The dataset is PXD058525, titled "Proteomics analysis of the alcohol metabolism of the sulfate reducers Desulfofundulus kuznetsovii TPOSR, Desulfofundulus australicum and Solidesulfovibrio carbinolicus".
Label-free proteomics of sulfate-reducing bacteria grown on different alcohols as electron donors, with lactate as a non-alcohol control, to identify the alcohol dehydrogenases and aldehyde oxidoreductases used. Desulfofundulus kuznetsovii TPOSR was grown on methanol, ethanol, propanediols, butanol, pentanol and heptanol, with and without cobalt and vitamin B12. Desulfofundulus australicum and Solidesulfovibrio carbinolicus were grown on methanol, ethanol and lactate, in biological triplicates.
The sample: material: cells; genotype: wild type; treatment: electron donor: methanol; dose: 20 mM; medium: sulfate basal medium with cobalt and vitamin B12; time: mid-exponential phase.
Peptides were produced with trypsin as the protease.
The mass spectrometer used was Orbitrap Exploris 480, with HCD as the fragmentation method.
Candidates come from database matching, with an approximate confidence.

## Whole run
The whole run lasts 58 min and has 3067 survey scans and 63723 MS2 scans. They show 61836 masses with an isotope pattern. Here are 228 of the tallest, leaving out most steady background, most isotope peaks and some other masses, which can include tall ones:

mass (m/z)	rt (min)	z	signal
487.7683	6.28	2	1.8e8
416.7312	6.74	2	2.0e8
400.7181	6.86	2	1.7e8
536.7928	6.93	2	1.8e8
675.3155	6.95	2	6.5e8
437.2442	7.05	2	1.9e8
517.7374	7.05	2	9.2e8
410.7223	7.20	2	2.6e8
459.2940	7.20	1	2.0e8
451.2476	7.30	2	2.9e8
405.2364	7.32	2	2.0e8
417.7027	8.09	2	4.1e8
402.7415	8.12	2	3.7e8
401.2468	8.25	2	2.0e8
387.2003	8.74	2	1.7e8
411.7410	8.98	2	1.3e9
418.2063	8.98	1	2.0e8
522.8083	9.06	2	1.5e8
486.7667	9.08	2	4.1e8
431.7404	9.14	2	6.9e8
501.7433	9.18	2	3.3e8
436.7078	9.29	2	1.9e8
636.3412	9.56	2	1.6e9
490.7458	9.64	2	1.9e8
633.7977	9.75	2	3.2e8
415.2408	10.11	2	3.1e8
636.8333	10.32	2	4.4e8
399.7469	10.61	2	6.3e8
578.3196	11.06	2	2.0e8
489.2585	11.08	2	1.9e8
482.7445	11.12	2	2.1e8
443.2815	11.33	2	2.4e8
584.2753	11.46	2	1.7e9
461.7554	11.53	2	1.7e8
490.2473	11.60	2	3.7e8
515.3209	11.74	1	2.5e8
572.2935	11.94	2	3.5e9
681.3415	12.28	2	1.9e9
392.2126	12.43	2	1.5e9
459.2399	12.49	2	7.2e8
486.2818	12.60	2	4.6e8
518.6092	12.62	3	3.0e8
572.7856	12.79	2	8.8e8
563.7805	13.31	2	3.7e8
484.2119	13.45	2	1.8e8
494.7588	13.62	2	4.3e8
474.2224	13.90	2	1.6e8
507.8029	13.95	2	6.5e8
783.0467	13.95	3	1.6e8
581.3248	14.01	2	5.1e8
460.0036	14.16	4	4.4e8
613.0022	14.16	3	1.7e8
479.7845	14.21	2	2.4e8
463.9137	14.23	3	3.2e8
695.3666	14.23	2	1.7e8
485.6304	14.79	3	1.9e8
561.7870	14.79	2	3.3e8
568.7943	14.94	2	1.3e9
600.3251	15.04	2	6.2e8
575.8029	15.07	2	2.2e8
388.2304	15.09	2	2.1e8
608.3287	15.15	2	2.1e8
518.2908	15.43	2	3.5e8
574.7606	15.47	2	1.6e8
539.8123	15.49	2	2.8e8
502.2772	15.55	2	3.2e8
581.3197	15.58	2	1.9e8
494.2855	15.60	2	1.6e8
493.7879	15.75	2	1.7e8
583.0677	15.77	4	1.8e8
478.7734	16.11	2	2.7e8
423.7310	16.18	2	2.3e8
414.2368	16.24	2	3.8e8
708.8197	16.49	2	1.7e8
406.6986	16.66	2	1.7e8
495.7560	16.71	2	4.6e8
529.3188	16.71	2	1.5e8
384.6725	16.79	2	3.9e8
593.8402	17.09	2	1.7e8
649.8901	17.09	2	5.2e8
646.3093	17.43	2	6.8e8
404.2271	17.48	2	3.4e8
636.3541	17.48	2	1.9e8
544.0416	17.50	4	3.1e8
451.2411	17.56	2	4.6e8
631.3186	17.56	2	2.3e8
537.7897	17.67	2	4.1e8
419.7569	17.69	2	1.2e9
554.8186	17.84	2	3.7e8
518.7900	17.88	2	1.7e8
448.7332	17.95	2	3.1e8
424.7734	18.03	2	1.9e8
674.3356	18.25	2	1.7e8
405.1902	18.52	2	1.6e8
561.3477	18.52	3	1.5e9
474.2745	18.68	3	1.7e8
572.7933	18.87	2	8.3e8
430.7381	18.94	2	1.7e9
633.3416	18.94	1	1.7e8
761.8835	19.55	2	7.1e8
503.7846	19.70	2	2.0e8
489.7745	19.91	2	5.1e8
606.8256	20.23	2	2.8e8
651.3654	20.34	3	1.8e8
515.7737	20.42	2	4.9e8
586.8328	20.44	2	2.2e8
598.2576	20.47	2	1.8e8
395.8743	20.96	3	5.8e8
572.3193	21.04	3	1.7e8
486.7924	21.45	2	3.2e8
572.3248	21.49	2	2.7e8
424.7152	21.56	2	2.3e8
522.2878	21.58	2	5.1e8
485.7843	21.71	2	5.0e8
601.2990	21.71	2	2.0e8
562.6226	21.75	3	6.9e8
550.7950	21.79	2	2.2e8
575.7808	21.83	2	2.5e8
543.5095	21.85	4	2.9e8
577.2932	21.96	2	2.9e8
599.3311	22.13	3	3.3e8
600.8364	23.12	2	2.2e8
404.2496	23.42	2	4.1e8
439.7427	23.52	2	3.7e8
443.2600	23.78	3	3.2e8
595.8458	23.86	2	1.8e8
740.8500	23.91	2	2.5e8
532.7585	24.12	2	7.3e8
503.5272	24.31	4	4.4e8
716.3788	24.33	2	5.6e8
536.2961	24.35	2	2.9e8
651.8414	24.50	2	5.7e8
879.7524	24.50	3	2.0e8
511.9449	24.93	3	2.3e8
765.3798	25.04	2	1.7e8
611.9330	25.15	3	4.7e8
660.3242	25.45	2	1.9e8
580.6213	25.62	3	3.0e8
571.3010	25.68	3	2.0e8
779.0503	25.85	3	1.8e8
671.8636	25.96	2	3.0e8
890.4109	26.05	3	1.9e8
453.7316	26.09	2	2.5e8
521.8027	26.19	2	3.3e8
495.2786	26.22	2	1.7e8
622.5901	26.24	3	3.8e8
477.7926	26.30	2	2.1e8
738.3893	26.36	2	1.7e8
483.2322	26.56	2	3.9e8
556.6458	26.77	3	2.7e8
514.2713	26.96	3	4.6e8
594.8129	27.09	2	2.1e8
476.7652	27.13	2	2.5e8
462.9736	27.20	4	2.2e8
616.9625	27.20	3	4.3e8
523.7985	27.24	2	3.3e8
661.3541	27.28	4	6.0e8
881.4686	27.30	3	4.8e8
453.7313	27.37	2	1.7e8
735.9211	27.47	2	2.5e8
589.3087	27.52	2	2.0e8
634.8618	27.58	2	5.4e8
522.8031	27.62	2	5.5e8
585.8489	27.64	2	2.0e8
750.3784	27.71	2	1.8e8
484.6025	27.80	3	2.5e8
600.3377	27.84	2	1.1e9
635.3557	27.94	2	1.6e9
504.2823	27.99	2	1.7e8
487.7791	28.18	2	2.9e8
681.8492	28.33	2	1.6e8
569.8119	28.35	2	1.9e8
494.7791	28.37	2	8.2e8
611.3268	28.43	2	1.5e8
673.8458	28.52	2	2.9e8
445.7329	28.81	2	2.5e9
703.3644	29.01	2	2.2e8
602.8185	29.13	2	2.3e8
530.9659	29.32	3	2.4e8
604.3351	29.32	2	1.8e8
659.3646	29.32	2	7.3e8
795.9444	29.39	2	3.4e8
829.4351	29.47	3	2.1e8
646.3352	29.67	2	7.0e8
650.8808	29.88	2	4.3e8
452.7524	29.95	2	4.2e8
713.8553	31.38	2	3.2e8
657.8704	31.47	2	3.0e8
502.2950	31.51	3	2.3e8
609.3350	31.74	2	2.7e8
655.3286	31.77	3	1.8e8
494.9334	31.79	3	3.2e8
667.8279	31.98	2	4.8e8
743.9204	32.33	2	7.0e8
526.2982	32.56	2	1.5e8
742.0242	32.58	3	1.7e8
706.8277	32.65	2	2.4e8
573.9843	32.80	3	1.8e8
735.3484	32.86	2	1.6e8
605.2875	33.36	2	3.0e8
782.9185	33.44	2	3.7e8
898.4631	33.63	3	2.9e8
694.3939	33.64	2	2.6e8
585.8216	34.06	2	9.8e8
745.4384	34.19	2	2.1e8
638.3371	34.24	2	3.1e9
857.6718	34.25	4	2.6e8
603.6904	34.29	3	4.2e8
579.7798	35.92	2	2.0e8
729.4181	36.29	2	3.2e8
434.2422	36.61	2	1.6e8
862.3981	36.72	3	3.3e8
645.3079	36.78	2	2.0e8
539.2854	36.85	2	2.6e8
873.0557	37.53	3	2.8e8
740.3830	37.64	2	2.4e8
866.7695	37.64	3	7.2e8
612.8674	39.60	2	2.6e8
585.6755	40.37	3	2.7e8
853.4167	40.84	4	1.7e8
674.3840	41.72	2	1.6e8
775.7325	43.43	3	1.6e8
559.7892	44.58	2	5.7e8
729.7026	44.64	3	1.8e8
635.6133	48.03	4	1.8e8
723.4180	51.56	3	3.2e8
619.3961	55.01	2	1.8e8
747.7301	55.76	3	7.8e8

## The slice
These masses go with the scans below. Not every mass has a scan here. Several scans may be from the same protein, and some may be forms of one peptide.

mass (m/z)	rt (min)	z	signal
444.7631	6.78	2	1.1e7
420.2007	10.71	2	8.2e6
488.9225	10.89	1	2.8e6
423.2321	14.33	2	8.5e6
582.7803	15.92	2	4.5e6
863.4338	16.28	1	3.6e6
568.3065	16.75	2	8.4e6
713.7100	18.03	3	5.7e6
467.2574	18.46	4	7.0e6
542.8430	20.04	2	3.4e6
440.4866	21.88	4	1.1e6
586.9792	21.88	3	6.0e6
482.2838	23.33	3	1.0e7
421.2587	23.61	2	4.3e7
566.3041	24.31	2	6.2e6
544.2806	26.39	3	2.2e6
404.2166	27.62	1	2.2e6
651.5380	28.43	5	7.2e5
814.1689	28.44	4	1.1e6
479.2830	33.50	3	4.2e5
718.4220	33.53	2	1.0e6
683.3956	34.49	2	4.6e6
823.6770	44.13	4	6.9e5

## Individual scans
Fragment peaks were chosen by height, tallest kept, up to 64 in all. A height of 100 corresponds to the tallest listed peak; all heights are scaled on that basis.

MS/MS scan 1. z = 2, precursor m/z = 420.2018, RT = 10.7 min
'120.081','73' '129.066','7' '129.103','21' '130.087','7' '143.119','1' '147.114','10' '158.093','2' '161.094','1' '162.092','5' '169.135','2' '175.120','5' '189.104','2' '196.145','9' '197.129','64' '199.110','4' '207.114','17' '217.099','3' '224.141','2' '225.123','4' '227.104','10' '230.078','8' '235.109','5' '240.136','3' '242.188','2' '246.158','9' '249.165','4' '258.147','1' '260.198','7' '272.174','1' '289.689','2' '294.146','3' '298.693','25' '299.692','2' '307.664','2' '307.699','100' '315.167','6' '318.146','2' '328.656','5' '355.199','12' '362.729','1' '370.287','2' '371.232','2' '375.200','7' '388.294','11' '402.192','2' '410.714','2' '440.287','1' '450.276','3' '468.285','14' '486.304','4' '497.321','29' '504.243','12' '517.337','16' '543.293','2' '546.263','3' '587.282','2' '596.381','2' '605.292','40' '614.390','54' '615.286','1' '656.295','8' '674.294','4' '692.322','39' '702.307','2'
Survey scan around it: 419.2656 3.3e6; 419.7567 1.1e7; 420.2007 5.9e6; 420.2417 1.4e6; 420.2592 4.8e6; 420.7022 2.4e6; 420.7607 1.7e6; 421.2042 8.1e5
Peptide: FSTEEAR
Probability: 0.99
Protein: Protein translocase subunit SecD (secD, A0A4P6HNP5, Solidesulfovibrio carbinolicus)
Peak assignments:
120.08,immonium F
158.09,y1-NH3
175.12,y1
207.11,a2
217.10,b2-H2O
235.11,b2
246.16,y2
294.15,y5-H2O++
318.15,b3-H2O
375.20,y3
504.24,y4
587.28,y5-H2O
605.29,y5
692.32,y6

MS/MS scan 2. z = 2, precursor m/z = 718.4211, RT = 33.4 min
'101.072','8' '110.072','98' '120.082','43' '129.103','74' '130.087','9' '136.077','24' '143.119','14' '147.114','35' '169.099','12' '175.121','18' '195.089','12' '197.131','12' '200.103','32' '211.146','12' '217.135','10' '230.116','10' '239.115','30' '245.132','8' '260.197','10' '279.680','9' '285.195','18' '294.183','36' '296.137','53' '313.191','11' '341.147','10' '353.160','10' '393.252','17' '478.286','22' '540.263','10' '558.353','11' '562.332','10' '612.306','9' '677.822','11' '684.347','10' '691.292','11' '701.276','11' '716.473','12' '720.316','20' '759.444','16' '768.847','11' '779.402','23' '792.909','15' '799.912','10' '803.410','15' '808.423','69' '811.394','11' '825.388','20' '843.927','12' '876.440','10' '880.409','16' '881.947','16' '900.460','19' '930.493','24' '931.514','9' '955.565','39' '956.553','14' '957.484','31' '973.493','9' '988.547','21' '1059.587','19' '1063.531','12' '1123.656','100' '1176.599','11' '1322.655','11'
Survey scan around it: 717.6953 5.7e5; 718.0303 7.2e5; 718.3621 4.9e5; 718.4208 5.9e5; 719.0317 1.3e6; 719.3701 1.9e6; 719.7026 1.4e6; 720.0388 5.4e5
Peptide: AGALPAPVTILEQR
Probability: 0.90
Protein: Protein translocase subunit SecD (secD, A0A4P6HNP5, Solidesulfovibrio carbinolicus)
Peak assignments:
101.07,a2
175.12,y1
200.10,b3
285.20,a4
313.19,b4
478.29,y8++
562.33,y10++
759.44,y6
955.57,y8
1123.66,y10

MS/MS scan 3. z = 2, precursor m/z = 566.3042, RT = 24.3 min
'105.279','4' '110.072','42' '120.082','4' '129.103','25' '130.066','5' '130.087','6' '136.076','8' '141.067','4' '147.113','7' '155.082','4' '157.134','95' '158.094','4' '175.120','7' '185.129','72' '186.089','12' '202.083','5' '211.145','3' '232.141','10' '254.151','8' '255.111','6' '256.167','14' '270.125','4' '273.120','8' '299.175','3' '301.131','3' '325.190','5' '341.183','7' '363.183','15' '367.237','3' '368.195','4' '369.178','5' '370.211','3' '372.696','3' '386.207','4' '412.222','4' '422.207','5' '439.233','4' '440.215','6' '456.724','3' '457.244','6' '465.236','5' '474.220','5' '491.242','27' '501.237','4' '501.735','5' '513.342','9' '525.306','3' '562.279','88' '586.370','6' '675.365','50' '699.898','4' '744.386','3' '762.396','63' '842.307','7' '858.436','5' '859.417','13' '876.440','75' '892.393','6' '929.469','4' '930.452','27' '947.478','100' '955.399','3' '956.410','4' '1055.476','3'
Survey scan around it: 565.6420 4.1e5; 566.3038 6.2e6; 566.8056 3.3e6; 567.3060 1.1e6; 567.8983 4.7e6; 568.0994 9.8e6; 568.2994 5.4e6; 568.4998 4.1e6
Peptide: ALANSLAQMGR
Probability: 0.99
Protein: Protein translocase subunit SecD (secD, A0A4P6HNP5, Solidesulfovibrio carbinolicus)
Peak assignments:
157.13,a2
158.09,y1-NH3
175.12,y1
185.13,b2
186.09,internal AN
202.08,internal NS
232.14,y2
255.11,internal ANS-H2O
256.17,b3
273.12,internal ANS
299.18,internal LAN
363.18,y3
370.21,b4
372.70,y7-H2O++
386.21,internal LANS
439.23,b5-H2O
440.22,b5-NH3
457.24,b5
465.24,y9-H2O++
474.22,y4-NH3
491.24,y4
562.28,y5
675.37,y6
744.39,y7-H2O
762.40,y7
858.44,y8-H2O
859.42,y8-NH3
876.44,y8
929.47,y9-H2O
930.45,y9-NH3
947.48,y9

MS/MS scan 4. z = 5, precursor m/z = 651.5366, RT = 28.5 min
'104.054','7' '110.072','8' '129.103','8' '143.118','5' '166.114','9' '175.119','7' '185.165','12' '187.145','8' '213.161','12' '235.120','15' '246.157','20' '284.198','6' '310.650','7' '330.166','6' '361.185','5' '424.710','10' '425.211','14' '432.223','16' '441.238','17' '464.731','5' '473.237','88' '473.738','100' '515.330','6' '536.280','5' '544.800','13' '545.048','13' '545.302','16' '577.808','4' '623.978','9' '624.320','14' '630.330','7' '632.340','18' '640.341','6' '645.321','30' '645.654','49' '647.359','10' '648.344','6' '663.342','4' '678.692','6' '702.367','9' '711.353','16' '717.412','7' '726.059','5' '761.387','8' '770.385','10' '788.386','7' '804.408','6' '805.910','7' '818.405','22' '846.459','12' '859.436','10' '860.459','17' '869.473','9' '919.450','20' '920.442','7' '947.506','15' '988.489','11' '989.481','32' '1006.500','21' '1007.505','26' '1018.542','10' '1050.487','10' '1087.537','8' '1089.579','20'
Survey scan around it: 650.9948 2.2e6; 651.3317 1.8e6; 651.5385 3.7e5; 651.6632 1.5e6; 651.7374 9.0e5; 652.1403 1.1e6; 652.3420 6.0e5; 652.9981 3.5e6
Peptide: HRNPDGSYLERPIALKADAVMTGESIADAR
Probability: 0.99
Protein: Protein translocase subunit SecD (secD, A0A4P6HNP5, Solidesulfovibrio carbinolicus)
Peak assignments:
104.05,immonium M
110.07,immonium H
175.12,y1
246.16,y2
310.65,b5++
330.17,internal ESI
361.19,y3
432.22,y4
536.28,b14+++
545.30,y5
632.34,y6
640.34,b17+++
678.69,b18+++
702.37,b19+++
761.39,y7
818.41,y8
860.46,b15++
919.45,y9
1050.49,y10

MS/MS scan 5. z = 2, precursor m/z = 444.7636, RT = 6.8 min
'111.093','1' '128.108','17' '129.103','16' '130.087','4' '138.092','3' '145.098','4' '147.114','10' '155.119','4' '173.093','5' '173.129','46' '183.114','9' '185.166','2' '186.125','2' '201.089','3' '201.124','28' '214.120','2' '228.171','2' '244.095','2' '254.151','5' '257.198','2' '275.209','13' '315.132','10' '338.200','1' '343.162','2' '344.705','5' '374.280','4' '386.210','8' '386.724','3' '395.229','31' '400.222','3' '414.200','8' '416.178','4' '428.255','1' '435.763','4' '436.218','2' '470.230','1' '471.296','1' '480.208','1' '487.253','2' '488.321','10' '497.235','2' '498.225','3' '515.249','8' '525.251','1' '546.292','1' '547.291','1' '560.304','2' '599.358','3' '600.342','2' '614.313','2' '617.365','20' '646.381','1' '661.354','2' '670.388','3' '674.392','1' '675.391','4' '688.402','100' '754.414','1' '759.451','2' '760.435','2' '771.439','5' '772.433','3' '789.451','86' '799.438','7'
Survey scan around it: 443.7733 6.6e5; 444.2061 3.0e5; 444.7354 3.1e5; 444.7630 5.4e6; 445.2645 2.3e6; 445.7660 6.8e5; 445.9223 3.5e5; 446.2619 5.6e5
Peptide: VTAENVKK
Probability: 0.99
Protein: Protein translocase subunit SecD (secD, A0A4P6HNP5, Solidesulfovibrio carbinolicus)
Peak assignments:
129.10,y1-H2O
130.09,y1-NH3
145.10,internal TA-CO
147.11,y1
173.09,internal TA
173.13,a2
183.11,b2-H2O
186.13,internal NV-CO
201.09,internal AE
201.12,b2
214.12,internal NV
228.17,internal VK
244.10,internal EN
254.15,b3-H2O
257.20,y2-H2O
275.21,y2
315.13,internal AEN
343.16,internal ENV
344.71,y6++
374.28,y3
395.23,y7++
414.20,internal AENV
416.18,internal TAEN
435.76,prec-H2O++
471.30,y4-NH3
487.25,a5
488.32,y4
497.24,b5-H2O
498.23,b5-NH3
515.25,b5
599.36,y5-H2O
600.34,y5-NH3
614.31,b6
617.37,y5
670.39,y6-H2O
688.40,y6
771.44,y7-H2O
789.45,y7

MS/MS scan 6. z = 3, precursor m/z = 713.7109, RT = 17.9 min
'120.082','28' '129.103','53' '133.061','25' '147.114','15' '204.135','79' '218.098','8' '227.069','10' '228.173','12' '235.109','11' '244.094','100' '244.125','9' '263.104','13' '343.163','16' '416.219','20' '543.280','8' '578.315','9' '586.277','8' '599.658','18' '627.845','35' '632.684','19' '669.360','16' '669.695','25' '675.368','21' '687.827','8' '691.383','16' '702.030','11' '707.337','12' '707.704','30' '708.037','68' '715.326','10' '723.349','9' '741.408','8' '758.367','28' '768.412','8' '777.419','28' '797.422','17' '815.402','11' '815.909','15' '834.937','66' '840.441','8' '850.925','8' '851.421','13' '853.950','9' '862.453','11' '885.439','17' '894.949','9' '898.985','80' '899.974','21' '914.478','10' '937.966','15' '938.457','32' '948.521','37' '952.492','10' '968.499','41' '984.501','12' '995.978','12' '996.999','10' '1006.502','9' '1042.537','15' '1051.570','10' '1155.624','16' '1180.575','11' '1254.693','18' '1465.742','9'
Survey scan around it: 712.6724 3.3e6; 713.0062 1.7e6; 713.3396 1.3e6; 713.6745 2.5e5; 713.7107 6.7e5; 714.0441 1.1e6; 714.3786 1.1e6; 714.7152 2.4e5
Peptide: DQVKDEGIVIQRPGTSPDGK
Probability: 0.99
Protein: Protein translocase subunit SecD (secD, A0A4P6HNP5, Solidesulfovibrio carbinolicus)
Peak assignments:
129.10,y1-H2O
147.11,y1
204.14,y2
227.07,b2-NH3
228.17,internal VK
244.09,b2
343.16,b3
416.22,y4
578.32,y11++
586.28,b5
599.66,y17+++
627.85,y12++
632.68,y18+++
675.37,y13-H2O++
691.38,b12++
707.70,prec-H2O+++
708.04,prec-NH3+++
715.33,b6
758.37,y8
768.41,b14++
777.42,y15++
834.94,y16++
853.95,b16-NH3++
862.45,b16++
885.44,b8
898.99,y17++
914.48,y9
948.52,y18++
968.50,b18++
984.50,b9
997.00,b19++
1042.54,y10
1155.62,y11
1254.69,y12

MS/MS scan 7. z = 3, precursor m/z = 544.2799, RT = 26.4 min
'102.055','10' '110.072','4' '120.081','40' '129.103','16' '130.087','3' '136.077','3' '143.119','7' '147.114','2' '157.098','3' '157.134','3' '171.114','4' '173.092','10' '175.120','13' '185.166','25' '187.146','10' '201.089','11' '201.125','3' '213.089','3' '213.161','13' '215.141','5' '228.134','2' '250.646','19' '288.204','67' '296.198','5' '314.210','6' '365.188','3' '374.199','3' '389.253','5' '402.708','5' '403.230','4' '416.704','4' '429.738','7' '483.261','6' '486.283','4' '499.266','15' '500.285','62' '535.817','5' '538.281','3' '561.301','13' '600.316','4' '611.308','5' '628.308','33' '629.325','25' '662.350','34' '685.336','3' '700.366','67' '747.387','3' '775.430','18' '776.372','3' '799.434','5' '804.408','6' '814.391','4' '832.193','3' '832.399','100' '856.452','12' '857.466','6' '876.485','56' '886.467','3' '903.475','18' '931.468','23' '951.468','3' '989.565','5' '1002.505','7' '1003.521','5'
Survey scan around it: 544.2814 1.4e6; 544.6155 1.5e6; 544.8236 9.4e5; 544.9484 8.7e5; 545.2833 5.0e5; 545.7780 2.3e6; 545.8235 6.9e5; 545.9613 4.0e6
Peptide: NRIDEFGVAEPDIR
Probability: 0.99
Protein: Protein translocase subunit SecD (secD, A0A4P6HNP5, Solidesulfovibrio carbinolicus)
Peak assignments:
102.06,immonium E
120.08,immonium F
129.10,internal GV-CO
143.12,internal VA-CO
157.10,internal GV
171.11,internal VA
173.09,internal AE-CO
175.12,y1
201.09,internal AE
213.09,internal PD
228.13,internal GVA
250.65,y4++
288.20,y2
403.23,y3
416.70,b7++
483.26,y4-NH3
499.27,b4
500.29,y4
538.28,prec-H2O+++
600.32,a5
628.31,b5
629.33,y5
700.37,y6
799.43,y7
804.41,a7
814.39,b7-H2O
832.40,b7
856.45,y8
903.48,a8
931.47,b8
1002.51,b9
1003.52,y9
Likely co-fragmented peptide: VLTLTGDTLR, charge 2, m/z 544.82; its peaks: b2 213.16, b3 314.21, y3 389.25, y5 561.30, y6 662.35, y7 775.43, y8 876.49, y9 989.57

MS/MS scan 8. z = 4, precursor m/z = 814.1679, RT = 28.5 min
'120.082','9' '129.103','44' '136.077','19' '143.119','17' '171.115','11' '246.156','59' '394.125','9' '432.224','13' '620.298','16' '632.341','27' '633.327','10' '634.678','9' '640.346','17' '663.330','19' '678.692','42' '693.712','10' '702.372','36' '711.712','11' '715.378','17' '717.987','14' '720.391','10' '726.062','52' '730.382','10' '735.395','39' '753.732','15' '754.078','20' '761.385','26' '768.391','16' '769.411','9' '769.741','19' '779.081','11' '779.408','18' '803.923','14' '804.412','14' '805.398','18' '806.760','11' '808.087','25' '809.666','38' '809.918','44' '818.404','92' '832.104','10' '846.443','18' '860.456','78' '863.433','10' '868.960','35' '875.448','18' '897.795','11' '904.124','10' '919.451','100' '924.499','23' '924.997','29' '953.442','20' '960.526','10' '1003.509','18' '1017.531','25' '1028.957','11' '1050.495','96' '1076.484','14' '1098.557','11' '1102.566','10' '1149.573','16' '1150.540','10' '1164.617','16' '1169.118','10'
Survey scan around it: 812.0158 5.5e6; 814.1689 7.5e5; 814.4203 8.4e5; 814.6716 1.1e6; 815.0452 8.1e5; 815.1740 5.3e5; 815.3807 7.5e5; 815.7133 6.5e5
The same neutral mass as scan 4, at another charge and at about the same time. Recurring here: scan 4's b19+++, y2, y4, y6, y7, y8, y9 and y10.
Peptide: HRNPDGSYLERPIALKADAVMTGESIADAR
Probability: 0.99
Protein: Protein translocase subunit SecD (secD, A0A4P6HNP5, Solidesulfovibrio carbinolicus)
Peak assignments:
136.08,immonium Y
143.12,internal AV-CO
171.12,internal AV
246.16,y2
432.22,y4
620.30,b5
632.34,y6
640.35,b17+++
663.33,b11++
678.69,b18+++
702.37,b19+++
735.40,b20+++
761.39,y7
768.39,b13++
779.08,b21+++
803.92,b14++
809.67,prec-H2O++++
809.92,prec-NH3++++
818.40,y8
860.46,b15++
919.45,y9
924.50,b16++
925.00,b16++ isotope
1003.51,b28+++
1017.53,b18++
1050.50,y10
1102.57,b20++
1149.57,y11

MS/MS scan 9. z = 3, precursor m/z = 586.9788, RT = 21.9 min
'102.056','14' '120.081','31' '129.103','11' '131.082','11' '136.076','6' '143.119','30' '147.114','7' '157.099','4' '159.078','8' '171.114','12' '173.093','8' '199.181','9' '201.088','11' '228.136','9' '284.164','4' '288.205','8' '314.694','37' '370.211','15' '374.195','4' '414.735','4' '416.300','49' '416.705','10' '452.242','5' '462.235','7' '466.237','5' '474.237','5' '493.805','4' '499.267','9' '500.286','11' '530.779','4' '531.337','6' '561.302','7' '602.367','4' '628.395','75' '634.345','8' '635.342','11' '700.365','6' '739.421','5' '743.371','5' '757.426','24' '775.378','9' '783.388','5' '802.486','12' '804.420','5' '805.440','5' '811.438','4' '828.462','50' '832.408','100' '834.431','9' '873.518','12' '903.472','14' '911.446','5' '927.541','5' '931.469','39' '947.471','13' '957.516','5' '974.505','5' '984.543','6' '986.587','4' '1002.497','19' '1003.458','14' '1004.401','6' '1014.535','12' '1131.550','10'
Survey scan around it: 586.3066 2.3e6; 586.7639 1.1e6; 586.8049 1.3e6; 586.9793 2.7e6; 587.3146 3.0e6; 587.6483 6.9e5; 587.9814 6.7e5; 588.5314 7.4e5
Relative to scan 7, the neutral mass is about 128.10 Da heavier. The peaks in common include scan 7's b4, b7, b7++ and b8. Moved by the same mass, divided by the ion's charge: scan 7's y2 to 416.30 (y3 here), y4++ to 314.69 (y5++ here), y5 to 757.43 (y6 here), y6 to 828.46 (y7 here).
Peptide: NRIDEFGVAEPDIRK
Probability: 0.98
Protein: Protein translocase subunit SecD (secD, A0A4P6HNP5, Solidesulfovibrio carbinolicus)
Peak assignments:
102.06,immonium E
120.08,immonium F
129.10,y1-H2O
143.12,internal VA-CO
147.11,y1
157.10,internal GV
171.11,internal VA
173.09,internal AE-CO
201.09,internal AE
228.14,internal GVA
314.69,y5++
370.21,y6-H2O++
414.74,y7++
416.30,y3
416.71,b7++
466.24,b8++
499.27,b4
739.42,y6-H2O
757.43,y6
775.38,b6
811.44,y7-NH3
828.46,y7
832.41,b7
903.47,a8
931.47,b8
1131.55,b10

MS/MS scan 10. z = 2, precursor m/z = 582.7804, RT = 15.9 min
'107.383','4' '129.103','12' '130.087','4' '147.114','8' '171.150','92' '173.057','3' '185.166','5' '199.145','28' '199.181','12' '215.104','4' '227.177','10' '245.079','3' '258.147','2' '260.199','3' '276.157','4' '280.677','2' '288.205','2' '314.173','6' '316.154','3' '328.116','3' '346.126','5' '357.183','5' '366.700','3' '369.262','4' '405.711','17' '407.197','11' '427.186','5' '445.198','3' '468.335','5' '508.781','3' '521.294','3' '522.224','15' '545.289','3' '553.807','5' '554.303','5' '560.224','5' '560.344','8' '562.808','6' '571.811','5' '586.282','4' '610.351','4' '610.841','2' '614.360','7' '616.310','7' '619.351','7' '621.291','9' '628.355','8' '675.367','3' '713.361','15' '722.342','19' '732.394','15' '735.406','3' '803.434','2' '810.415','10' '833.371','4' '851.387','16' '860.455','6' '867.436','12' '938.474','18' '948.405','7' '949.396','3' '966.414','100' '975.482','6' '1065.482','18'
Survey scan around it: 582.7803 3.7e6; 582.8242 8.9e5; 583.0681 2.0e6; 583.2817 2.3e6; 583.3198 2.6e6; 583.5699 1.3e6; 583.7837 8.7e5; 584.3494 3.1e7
Peptide: VVDETVDMEK
Probability: 0.99
Protein: Protein translocase subunit SecD (secD, A0A4P6HNP5, Solidesulfovibrio carbinolicus)
Peak assignments:
129.10,y1-H2O
130.09,y1-NH3
147.11,y1
171.15,a2
199.15,b2
215.10,internal VD
245.08,internal DE
258.15,y2-H2O
276.16,y2
314.17,b3
316.15,internal TVD
328.12,internal DET-H2O
346.13,internal DET
407.20,y3
445.20,internal VDET
522.22,y4
621.29,y5
722.34,y6
833.37,y7-H2O
851.39,y7
948.41,y8-H2O
966.41,y8
1065.48,y9

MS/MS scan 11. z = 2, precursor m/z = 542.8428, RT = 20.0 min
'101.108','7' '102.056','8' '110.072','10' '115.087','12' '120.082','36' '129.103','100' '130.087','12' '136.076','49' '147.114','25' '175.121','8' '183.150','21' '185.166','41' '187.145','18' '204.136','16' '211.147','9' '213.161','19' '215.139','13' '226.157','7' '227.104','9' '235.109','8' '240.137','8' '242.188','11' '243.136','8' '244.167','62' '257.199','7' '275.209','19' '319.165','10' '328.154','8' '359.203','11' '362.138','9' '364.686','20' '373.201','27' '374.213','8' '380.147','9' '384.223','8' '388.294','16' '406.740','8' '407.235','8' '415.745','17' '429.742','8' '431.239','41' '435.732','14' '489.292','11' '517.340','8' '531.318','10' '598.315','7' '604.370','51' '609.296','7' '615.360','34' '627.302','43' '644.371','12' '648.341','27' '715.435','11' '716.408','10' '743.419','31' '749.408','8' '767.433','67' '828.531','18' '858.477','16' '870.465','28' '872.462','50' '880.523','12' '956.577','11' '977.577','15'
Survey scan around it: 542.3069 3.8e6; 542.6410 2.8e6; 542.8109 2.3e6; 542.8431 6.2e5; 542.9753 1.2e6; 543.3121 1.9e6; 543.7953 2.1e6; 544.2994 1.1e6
Peptide: KQLAIVLDGK
Probability: 0.90
Protein: Protein translocase subunit SecD (secD, A0A4P6HNP5, Solidesulfovibrio carbinolicus)
Peak assignments:
101.11,a1
129.10,y1-H2O
130.09,y1-NH3
147.11,y1
204.14,y2
240.14,b2-NH3
319.17,y3
531.32,y5
715.44,y7
828.53,y8
956.58,y9

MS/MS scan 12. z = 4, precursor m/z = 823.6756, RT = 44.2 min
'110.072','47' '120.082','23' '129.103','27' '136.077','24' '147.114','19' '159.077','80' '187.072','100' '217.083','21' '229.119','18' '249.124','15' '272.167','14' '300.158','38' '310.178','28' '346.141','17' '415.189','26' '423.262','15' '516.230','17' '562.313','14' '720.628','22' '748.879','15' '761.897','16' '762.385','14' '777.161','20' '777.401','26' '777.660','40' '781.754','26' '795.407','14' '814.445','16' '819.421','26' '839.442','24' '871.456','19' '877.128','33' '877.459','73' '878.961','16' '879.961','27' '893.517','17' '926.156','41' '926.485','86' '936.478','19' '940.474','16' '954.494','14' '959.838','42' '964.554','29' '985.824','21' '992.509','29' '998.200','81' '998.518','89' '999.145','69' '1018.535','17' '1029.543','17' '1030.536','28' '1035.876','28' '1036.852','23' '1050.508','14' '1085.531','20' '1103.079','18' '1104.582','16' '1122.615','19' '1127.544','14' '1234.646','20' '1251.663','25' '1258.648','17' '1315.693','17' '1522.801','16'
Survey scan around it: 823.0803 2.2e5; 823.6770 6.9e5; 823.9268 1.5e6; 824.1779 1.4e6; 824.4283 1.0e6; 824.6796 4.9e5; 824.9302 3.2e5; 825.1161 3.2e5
Peptide: DALDTFLSSHFSVLHVDGVESAADNKLLYK
Probability: 0.99
Protein: Protein translocase subunit SecD (secD, A0A4P6HNP5, Solidesulfovibrio carbinolicus)
Peak assignments:
110.07,immonium H
120.08,immonium F
129.10,y1-H2O
136.08,immonium Y
147.11,y1
159.08,a2
187.07,b2
217.08,internal DT
229.12,internal LD
249.12,internal TF
272.17,a3
300.16,b3
310.18,y2
415.19,b4
423.26,y3
516.23,b5
761.90,y14++
777.16,y28++++
819.42,prec-NH3++++
839.44,y23+++
871.46,y16-NH3++
877.13,y24+++
877.46,y24+++ isotope
879.96,y16++
893.52,y7
926.16,y25+++
926.49,y25+++ isotope
959.84,y26+++
964.55,y8
1029.54,y19++
1035.88,y28+++
1085.53,b20++
1103.08,y20++
1122.62,y10
1234.65,y11-NH3
1251.66,y11
1258.65,y23++
1522.80,y14

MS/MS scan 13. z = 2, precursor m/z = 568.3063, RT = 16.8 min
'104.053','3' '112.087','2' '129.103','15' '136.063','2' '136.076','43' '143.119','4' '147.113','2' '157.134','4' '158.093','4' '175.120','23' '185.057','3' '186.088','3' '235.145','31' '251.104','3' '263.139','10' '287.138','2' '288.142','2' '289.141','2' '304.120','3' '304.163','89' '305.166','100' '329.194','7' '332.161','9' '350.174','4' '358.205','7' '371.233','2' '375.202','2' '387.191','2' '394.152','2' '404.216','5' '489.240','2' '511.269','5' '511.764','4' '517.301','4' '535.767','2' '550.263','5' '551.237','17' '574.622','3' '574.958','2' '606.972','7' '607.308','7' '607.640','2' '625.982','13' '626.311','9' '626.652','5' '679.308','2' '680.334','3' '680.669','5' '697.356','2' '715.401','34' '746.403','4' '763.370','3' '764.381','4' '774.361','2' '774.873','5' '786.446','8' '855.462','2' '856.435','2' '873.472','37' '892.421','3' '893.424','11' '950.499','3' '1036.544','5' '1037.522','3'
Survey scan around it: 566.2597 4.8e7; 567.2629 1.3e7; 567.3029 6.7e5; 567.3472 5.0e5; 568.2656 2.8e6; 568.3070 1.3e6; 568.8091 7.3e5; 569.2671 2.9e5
Peptide: VYSAPTIQEK
Probability: 0.99
Protein: Protein translocase subunit SecD (secD, A0A4P6HNP5, Solidesulfovibrio carbinolicus)
Peak assignments:
129.10,y1-H2O
136.08,immonium Y
147.11,y1
235.15,a2
263.14,b2
332.16,b3-H2O
350.17,b3
358.21,y6++
387.19,y3-NH3
404.22,y3
517.30,y4
715.40,y6
786.45,y7
855.46,y8-H2O
856.44,y8-NH3
873.47,y8
1036.54,y9

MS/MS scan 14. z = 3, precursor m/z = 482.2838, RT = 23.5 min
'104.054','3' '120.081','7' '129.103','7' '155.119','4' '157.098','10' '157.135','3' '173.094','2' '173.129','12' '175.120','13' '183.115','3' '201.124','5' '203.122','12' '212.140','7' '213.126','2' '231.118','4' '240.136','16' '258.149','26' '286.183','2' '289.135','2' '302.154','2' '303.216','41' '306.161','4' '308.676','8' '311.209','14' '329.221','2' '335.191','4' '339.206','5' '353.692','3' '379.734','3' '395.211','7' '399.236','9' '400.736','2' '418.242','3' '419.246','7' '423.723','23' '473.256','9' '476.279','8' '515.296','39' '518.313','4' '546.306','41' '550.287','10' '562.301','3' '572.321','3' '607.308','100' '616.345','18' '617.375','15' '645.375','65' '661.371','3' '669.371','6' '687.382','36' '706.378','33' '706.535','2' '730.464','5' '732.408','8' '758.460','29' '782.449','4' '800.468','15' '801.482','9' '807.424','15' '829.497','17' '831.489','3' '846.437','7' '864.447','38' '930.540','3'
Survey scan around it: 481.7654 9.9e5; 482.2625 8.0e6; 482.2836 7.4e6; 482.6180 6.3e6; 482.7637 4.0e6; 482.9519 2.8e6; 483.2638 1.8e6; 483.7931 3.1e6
Peptide: RLEFVLATPDKR
Probability: 0.99
Protein: Protein translocase subunit SecD (secD, A0A4P6HNP5, Solidesulfovibrio carbinolicus)
Peak assignments:
120.08,immonium F
173.09,internal AT
175.12,y1
258.15,y4++
303.22,y2
308.68,y5++
335.19,y6-H2O++
379.73,b6++
399.24,b3
400.74,y7++
418.24,y3
476.28,prec-H2O+++
515.30,y4
518.31,a4
546.31,b4
616.35,y5
645.38,b5
669.37,y6-H2O
687.38,y6
730.46,a6
758.46,b6
782.45,y7-H2O
800.47,y7
829.50,b7
930.54,b8
Likely co-fragmented peptide: VGTVGMIMR, charge 2, m/z 482.26; its peaks: b2 157.10, y2 306.16, y3 419.25, y4 550.29, y5 607.31, y6 706.38, y7 807.42, y8 864.45

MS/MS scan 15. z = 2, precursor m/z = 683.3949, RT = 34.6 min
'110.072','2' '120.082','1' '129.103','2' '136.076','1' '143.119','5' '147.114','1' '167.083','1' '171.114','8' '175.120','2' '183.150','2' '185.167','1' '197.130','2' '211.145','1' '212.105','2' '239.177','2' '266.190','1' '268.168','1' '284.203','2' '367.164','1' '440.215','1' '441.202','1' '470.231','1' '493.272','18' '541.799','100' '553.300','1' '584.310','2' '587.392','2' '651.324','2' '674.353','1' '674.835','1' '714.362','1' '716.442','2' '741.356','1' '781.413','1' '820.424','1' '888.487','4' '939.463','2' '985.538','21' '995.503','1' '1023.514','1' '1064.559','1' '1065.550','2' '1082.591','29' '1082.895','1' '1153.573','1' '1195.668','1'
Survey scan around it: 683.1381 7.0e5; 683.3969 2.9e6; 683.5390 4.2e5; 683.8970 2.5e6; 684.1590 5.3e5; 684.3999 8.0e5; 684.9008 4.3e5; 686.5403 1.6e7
Peptide: GILPPGDELSVLR
Probability: 0.99
Protein: Protein translocase subunit SecD (secD, A0A4P6HNP5, Solidesulfovibrio carbinolicus)
Peak assignments:
143.12,a2
171.11,b2
175.12,y1
183.15,internal LP-CO
211.15,internal LP
266.19,b3-H2O
367.16,internal PPGD
493.27,y9++
541.80,y10++
587.39,y5
888.49,y8
985.54,y9
1082.59,y10
1195.67,y11

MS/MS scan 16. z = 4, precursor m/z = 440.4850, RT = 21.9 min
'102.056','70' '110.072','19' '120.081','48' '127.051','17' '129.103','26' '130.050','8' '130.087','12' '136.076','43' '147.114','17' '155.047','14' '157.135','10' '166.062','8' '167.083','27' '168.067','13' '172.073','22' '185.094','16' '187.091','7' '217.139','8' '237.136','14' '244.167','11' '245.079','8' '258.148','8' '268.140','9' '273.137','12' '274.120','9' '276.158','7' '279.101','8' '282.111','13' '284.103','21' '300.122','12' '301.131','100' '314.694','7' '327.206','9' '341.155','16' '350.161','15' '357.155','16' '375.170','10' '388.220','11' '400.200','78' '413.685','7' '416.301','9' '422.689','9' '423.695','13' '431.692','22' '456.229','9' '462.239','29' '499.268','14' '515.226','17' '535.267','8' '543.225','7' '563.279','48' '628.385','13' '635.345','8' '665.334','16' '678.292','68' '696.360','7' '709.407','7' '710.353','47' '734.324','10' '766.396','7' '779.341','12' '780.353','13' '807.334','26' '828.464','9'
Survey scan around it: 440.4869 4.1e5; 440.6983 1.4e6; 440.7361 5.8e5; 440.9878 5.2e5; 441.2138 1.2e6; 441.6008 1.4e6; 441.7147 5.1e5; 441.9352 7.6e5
The same neutral mass as scan 9, at another charge and at about the same time. Shared peaks include that scan's b4, y1, y3, y5++ and y7.
Peptide: NRIDEFGVAEPDIRK
Probability: 0.90
Protein: Protein translocase subunit SecD (secD, A0A4P6HNP5, Solidesulfovibrio carbinolicus)
Peak assignments:
102.06,immonium E
120.08,immonium F
129.10,y1-H2O
130.09,y1-NH3
147.11,y1
314.69,y5++
416.30,y3
499.27,b4
628.39,y5
828.46,y7

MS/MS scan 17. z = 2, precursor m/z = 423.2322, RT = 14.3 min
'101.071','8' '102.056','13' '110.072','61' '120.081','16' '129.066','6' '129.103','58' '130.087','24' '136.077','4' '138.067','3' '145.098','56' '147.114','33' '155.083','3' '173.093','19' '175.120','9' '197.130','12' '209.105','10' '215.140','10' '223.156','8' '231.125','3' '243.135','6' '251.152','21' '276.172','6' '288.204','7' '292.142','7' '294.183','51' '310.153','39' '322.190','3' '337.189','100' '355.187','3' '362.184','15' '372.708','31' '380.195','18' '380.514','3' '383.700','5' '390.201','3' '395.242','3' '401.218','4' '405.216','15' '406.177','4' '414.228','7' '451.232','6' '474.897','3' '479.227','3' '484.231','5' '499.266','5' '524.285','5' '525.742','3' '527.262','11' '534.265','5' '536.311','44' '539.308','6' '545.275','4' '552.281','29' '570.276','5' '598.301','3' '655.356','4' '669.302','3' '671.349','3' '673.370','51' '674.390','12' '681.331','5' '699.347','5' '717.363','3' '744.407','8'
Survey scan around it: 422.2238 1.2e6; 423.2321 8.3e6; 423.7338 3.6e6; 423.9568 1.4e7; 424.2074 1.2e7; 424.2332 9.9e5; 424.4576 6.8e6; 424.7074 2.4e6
Peptide: TAHLEFK
Probability: 0.99
Protein: Protein translocase subunit SecD (secD, A0A4P6HNP5, Solidesulfovibrio carbinolicus)
Peak assignments:
102.06,immonium E
110.07,immonium H
120.08,immonium F
129.10,y1-H2O
130.09,y1-NH3
145.10,a2
147.11,y1
155.08,b2-H2O
173.09,b2
209.11,internal AH
215.14,internal LE-CO
223.16,internal HL-CO
243.14,internal LE
251.15,internal HL
276.17,y2-H2O
292.14,b3-H2O
294.18,y2
310.15,b3
322.19,internal AHL
337.19,y5++
362.18,internal HLE-H2O
372.71,y6++
380.20,internal HLE
405.22,y3-H2O
414.23,prec-H2O++
451.23,internal AHLE
524.29,a5
527.26,internal HLEF
534.27,b5-H2O
536.31,y4
552.28,b5
655.36,y5-H2O
673.37,y5
699.35,b6
744.41,y6

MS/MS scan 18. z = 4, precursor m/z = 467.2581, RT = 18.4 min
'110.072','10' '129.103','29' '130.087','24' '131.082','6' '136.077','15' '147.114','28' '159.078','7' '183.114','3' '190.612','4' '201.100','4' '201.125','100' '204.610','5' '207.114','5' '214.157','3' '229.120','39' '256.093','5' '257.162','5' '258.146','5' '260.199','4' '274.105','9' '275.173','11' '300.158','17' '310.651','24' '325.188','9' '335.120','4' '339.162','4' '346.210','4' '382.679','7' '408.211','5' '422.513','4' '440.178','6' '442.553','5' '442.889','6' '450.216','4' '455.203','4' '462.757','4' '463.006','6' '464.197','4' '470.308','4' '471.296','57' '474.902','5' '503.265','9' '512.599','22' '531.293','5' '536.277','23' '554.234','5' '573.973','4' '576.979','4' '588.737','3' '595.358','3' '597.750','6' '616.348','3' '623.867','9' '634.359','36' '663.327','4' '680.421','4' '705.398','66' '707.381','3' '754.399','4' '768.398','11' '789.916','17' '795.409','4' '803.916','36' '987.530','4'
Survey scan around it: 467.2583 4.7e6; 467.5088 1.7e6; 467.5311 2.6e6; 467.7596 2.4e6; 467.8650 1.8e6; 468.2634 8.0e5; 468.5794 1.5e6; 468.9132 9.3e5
Relative to scan 8, the neutral mass is about 1387.64 Da lighter. Shared peaks include scan 8's b11++, b13++ and b14++.
Peptide: HRNPDGSYLERPIALK
Probability: 0.99
Protein: Protein translocase subunit SecD (secD, A0A4P6HNP5, Solidesulfovibrio carbinolicus)
Peak assignments:
110.07,immonium H
129.10,y1-H2O
130.09,y1-NH3
136.08,immonium Y
147.11,y1
204.61,b3++
260.20,y2
310.65,b5++
339.16,b6++
382.68,b7++
408.21,b3
442.55,b11+++
442.89,b11+++ isotope
455.20,b8-H2O++
462.76,prec-H2O++++
463.01,prec-NH3++++
470.31,y8++
474.90,b12+++
512.60,b13+++
536.28,b14+++
573.97,b15+++
595.36,y10++
623.87,y11++
663.33,b11++
768.40,b13++
795.41,b14-NH3++
803.92,b14++

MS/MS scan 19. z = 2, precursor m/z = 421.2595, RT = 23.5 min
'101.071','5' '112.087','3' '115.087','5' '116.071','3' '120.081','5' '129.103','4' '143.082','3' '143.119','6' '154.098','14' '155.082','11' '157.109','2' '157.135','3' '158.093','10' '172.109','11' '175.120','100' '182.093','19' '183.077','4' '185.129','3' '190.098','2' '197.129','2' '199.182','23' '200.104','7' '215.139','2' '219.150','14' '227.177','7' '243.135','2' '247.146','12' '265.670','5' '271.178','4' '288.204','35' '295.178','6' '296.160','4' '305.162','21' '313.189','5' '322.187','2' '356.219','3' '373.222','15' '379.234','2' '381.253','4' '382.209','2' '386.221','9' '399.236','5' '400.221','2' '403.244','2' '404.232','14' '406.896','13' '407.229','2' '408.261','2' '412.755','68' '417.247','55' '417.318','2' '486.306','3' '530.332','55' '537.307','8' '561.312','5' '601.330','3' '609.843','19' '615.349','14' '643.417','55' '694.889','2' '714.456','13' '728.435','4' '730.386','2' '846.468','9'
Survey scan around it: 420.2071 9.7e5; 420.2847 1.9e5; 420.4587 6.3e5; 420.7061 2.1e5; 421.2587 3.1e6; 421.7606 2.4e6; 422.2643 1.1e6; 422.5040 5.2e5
Peptide: LLELTPR
Probability: 0.65
Protein: histidine kinase (C3Y92_17915, A0A4P6HP16, Solidesulfovibrio carbinolicus), if the peptide is right
Peak assignments:
112.09,immonium R-NH3
157.11,y1-H2O
158.09,y1-NH3
175.12,y1
199.18,a2
227.18,b2
356.22,b3
373.22,y3
486.31,y4
615.35,y5
728.44,y6

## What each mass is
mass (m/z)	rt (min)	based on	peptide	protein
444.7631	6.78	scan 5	VTAENVKK	secD
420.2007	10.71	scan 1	FSTEEAR	secD
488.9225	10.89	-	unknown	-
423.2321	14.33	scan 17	TAHLEFK	secD
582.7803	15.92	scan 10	VVDETVDMEK	secD
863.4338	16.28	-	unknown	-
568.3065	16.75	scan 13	VYSAPTIQEK	secD
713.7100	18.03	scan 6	DQVKDEGIVIQRPGTSPDGK	secD
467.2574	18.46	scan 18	HRNPDGSYLERPIALK	secD
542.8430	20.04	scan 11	KQLAIVLDGK	secD
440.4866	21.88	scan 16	NRIDEFGVAEPDIRK	secD
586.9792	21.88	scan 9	NRIDEFGVAEPDIRK	secD
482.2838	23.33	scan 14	RLEFVLATPDKR	secD
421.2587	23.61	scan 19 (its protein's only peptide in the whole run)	LLELTPR (uncertain)	histidine kinase (A0A4P6HP16), if the peptide is right (rests on one peptide)
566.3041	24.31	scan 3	ALANSLAQMGR	secD
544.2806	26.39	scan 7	NRIDEFGVAEPDIR	secD
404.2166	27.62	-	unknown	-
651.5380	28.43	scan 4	HRNPDGSYLERPIALKADAVMTGESIADAR	secD
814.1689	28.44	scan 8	HRNPDGSYLERPIALKADAVMTGESIADAR	secD
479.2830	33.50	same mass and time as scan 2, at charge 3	AGALPAPVTILEQR	secD
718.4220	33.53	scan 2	AGALPAPVTILEQR	secD
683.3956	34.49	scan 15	GILPPGDELSVLR	secD
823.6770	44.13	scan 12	DALDTFLSSHFSVLHVDGVESAADNKLLYK	secD

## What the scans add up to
- Scans 1, 2, 3, 4, 5, 6, 7, 8, 9, 10, 11, 12, 13, 14, 15, 16, 17 and 18: 16 peptides of Protein translocase subunit SecD (secD, A0A4P6HNP5, Solidesulfovibrio carbinolicus). These scans cover residues 65-75, 79-140, 165-179, 205-221, 225-267, 293-319, 331-337 and 345-358 of its 534 residues.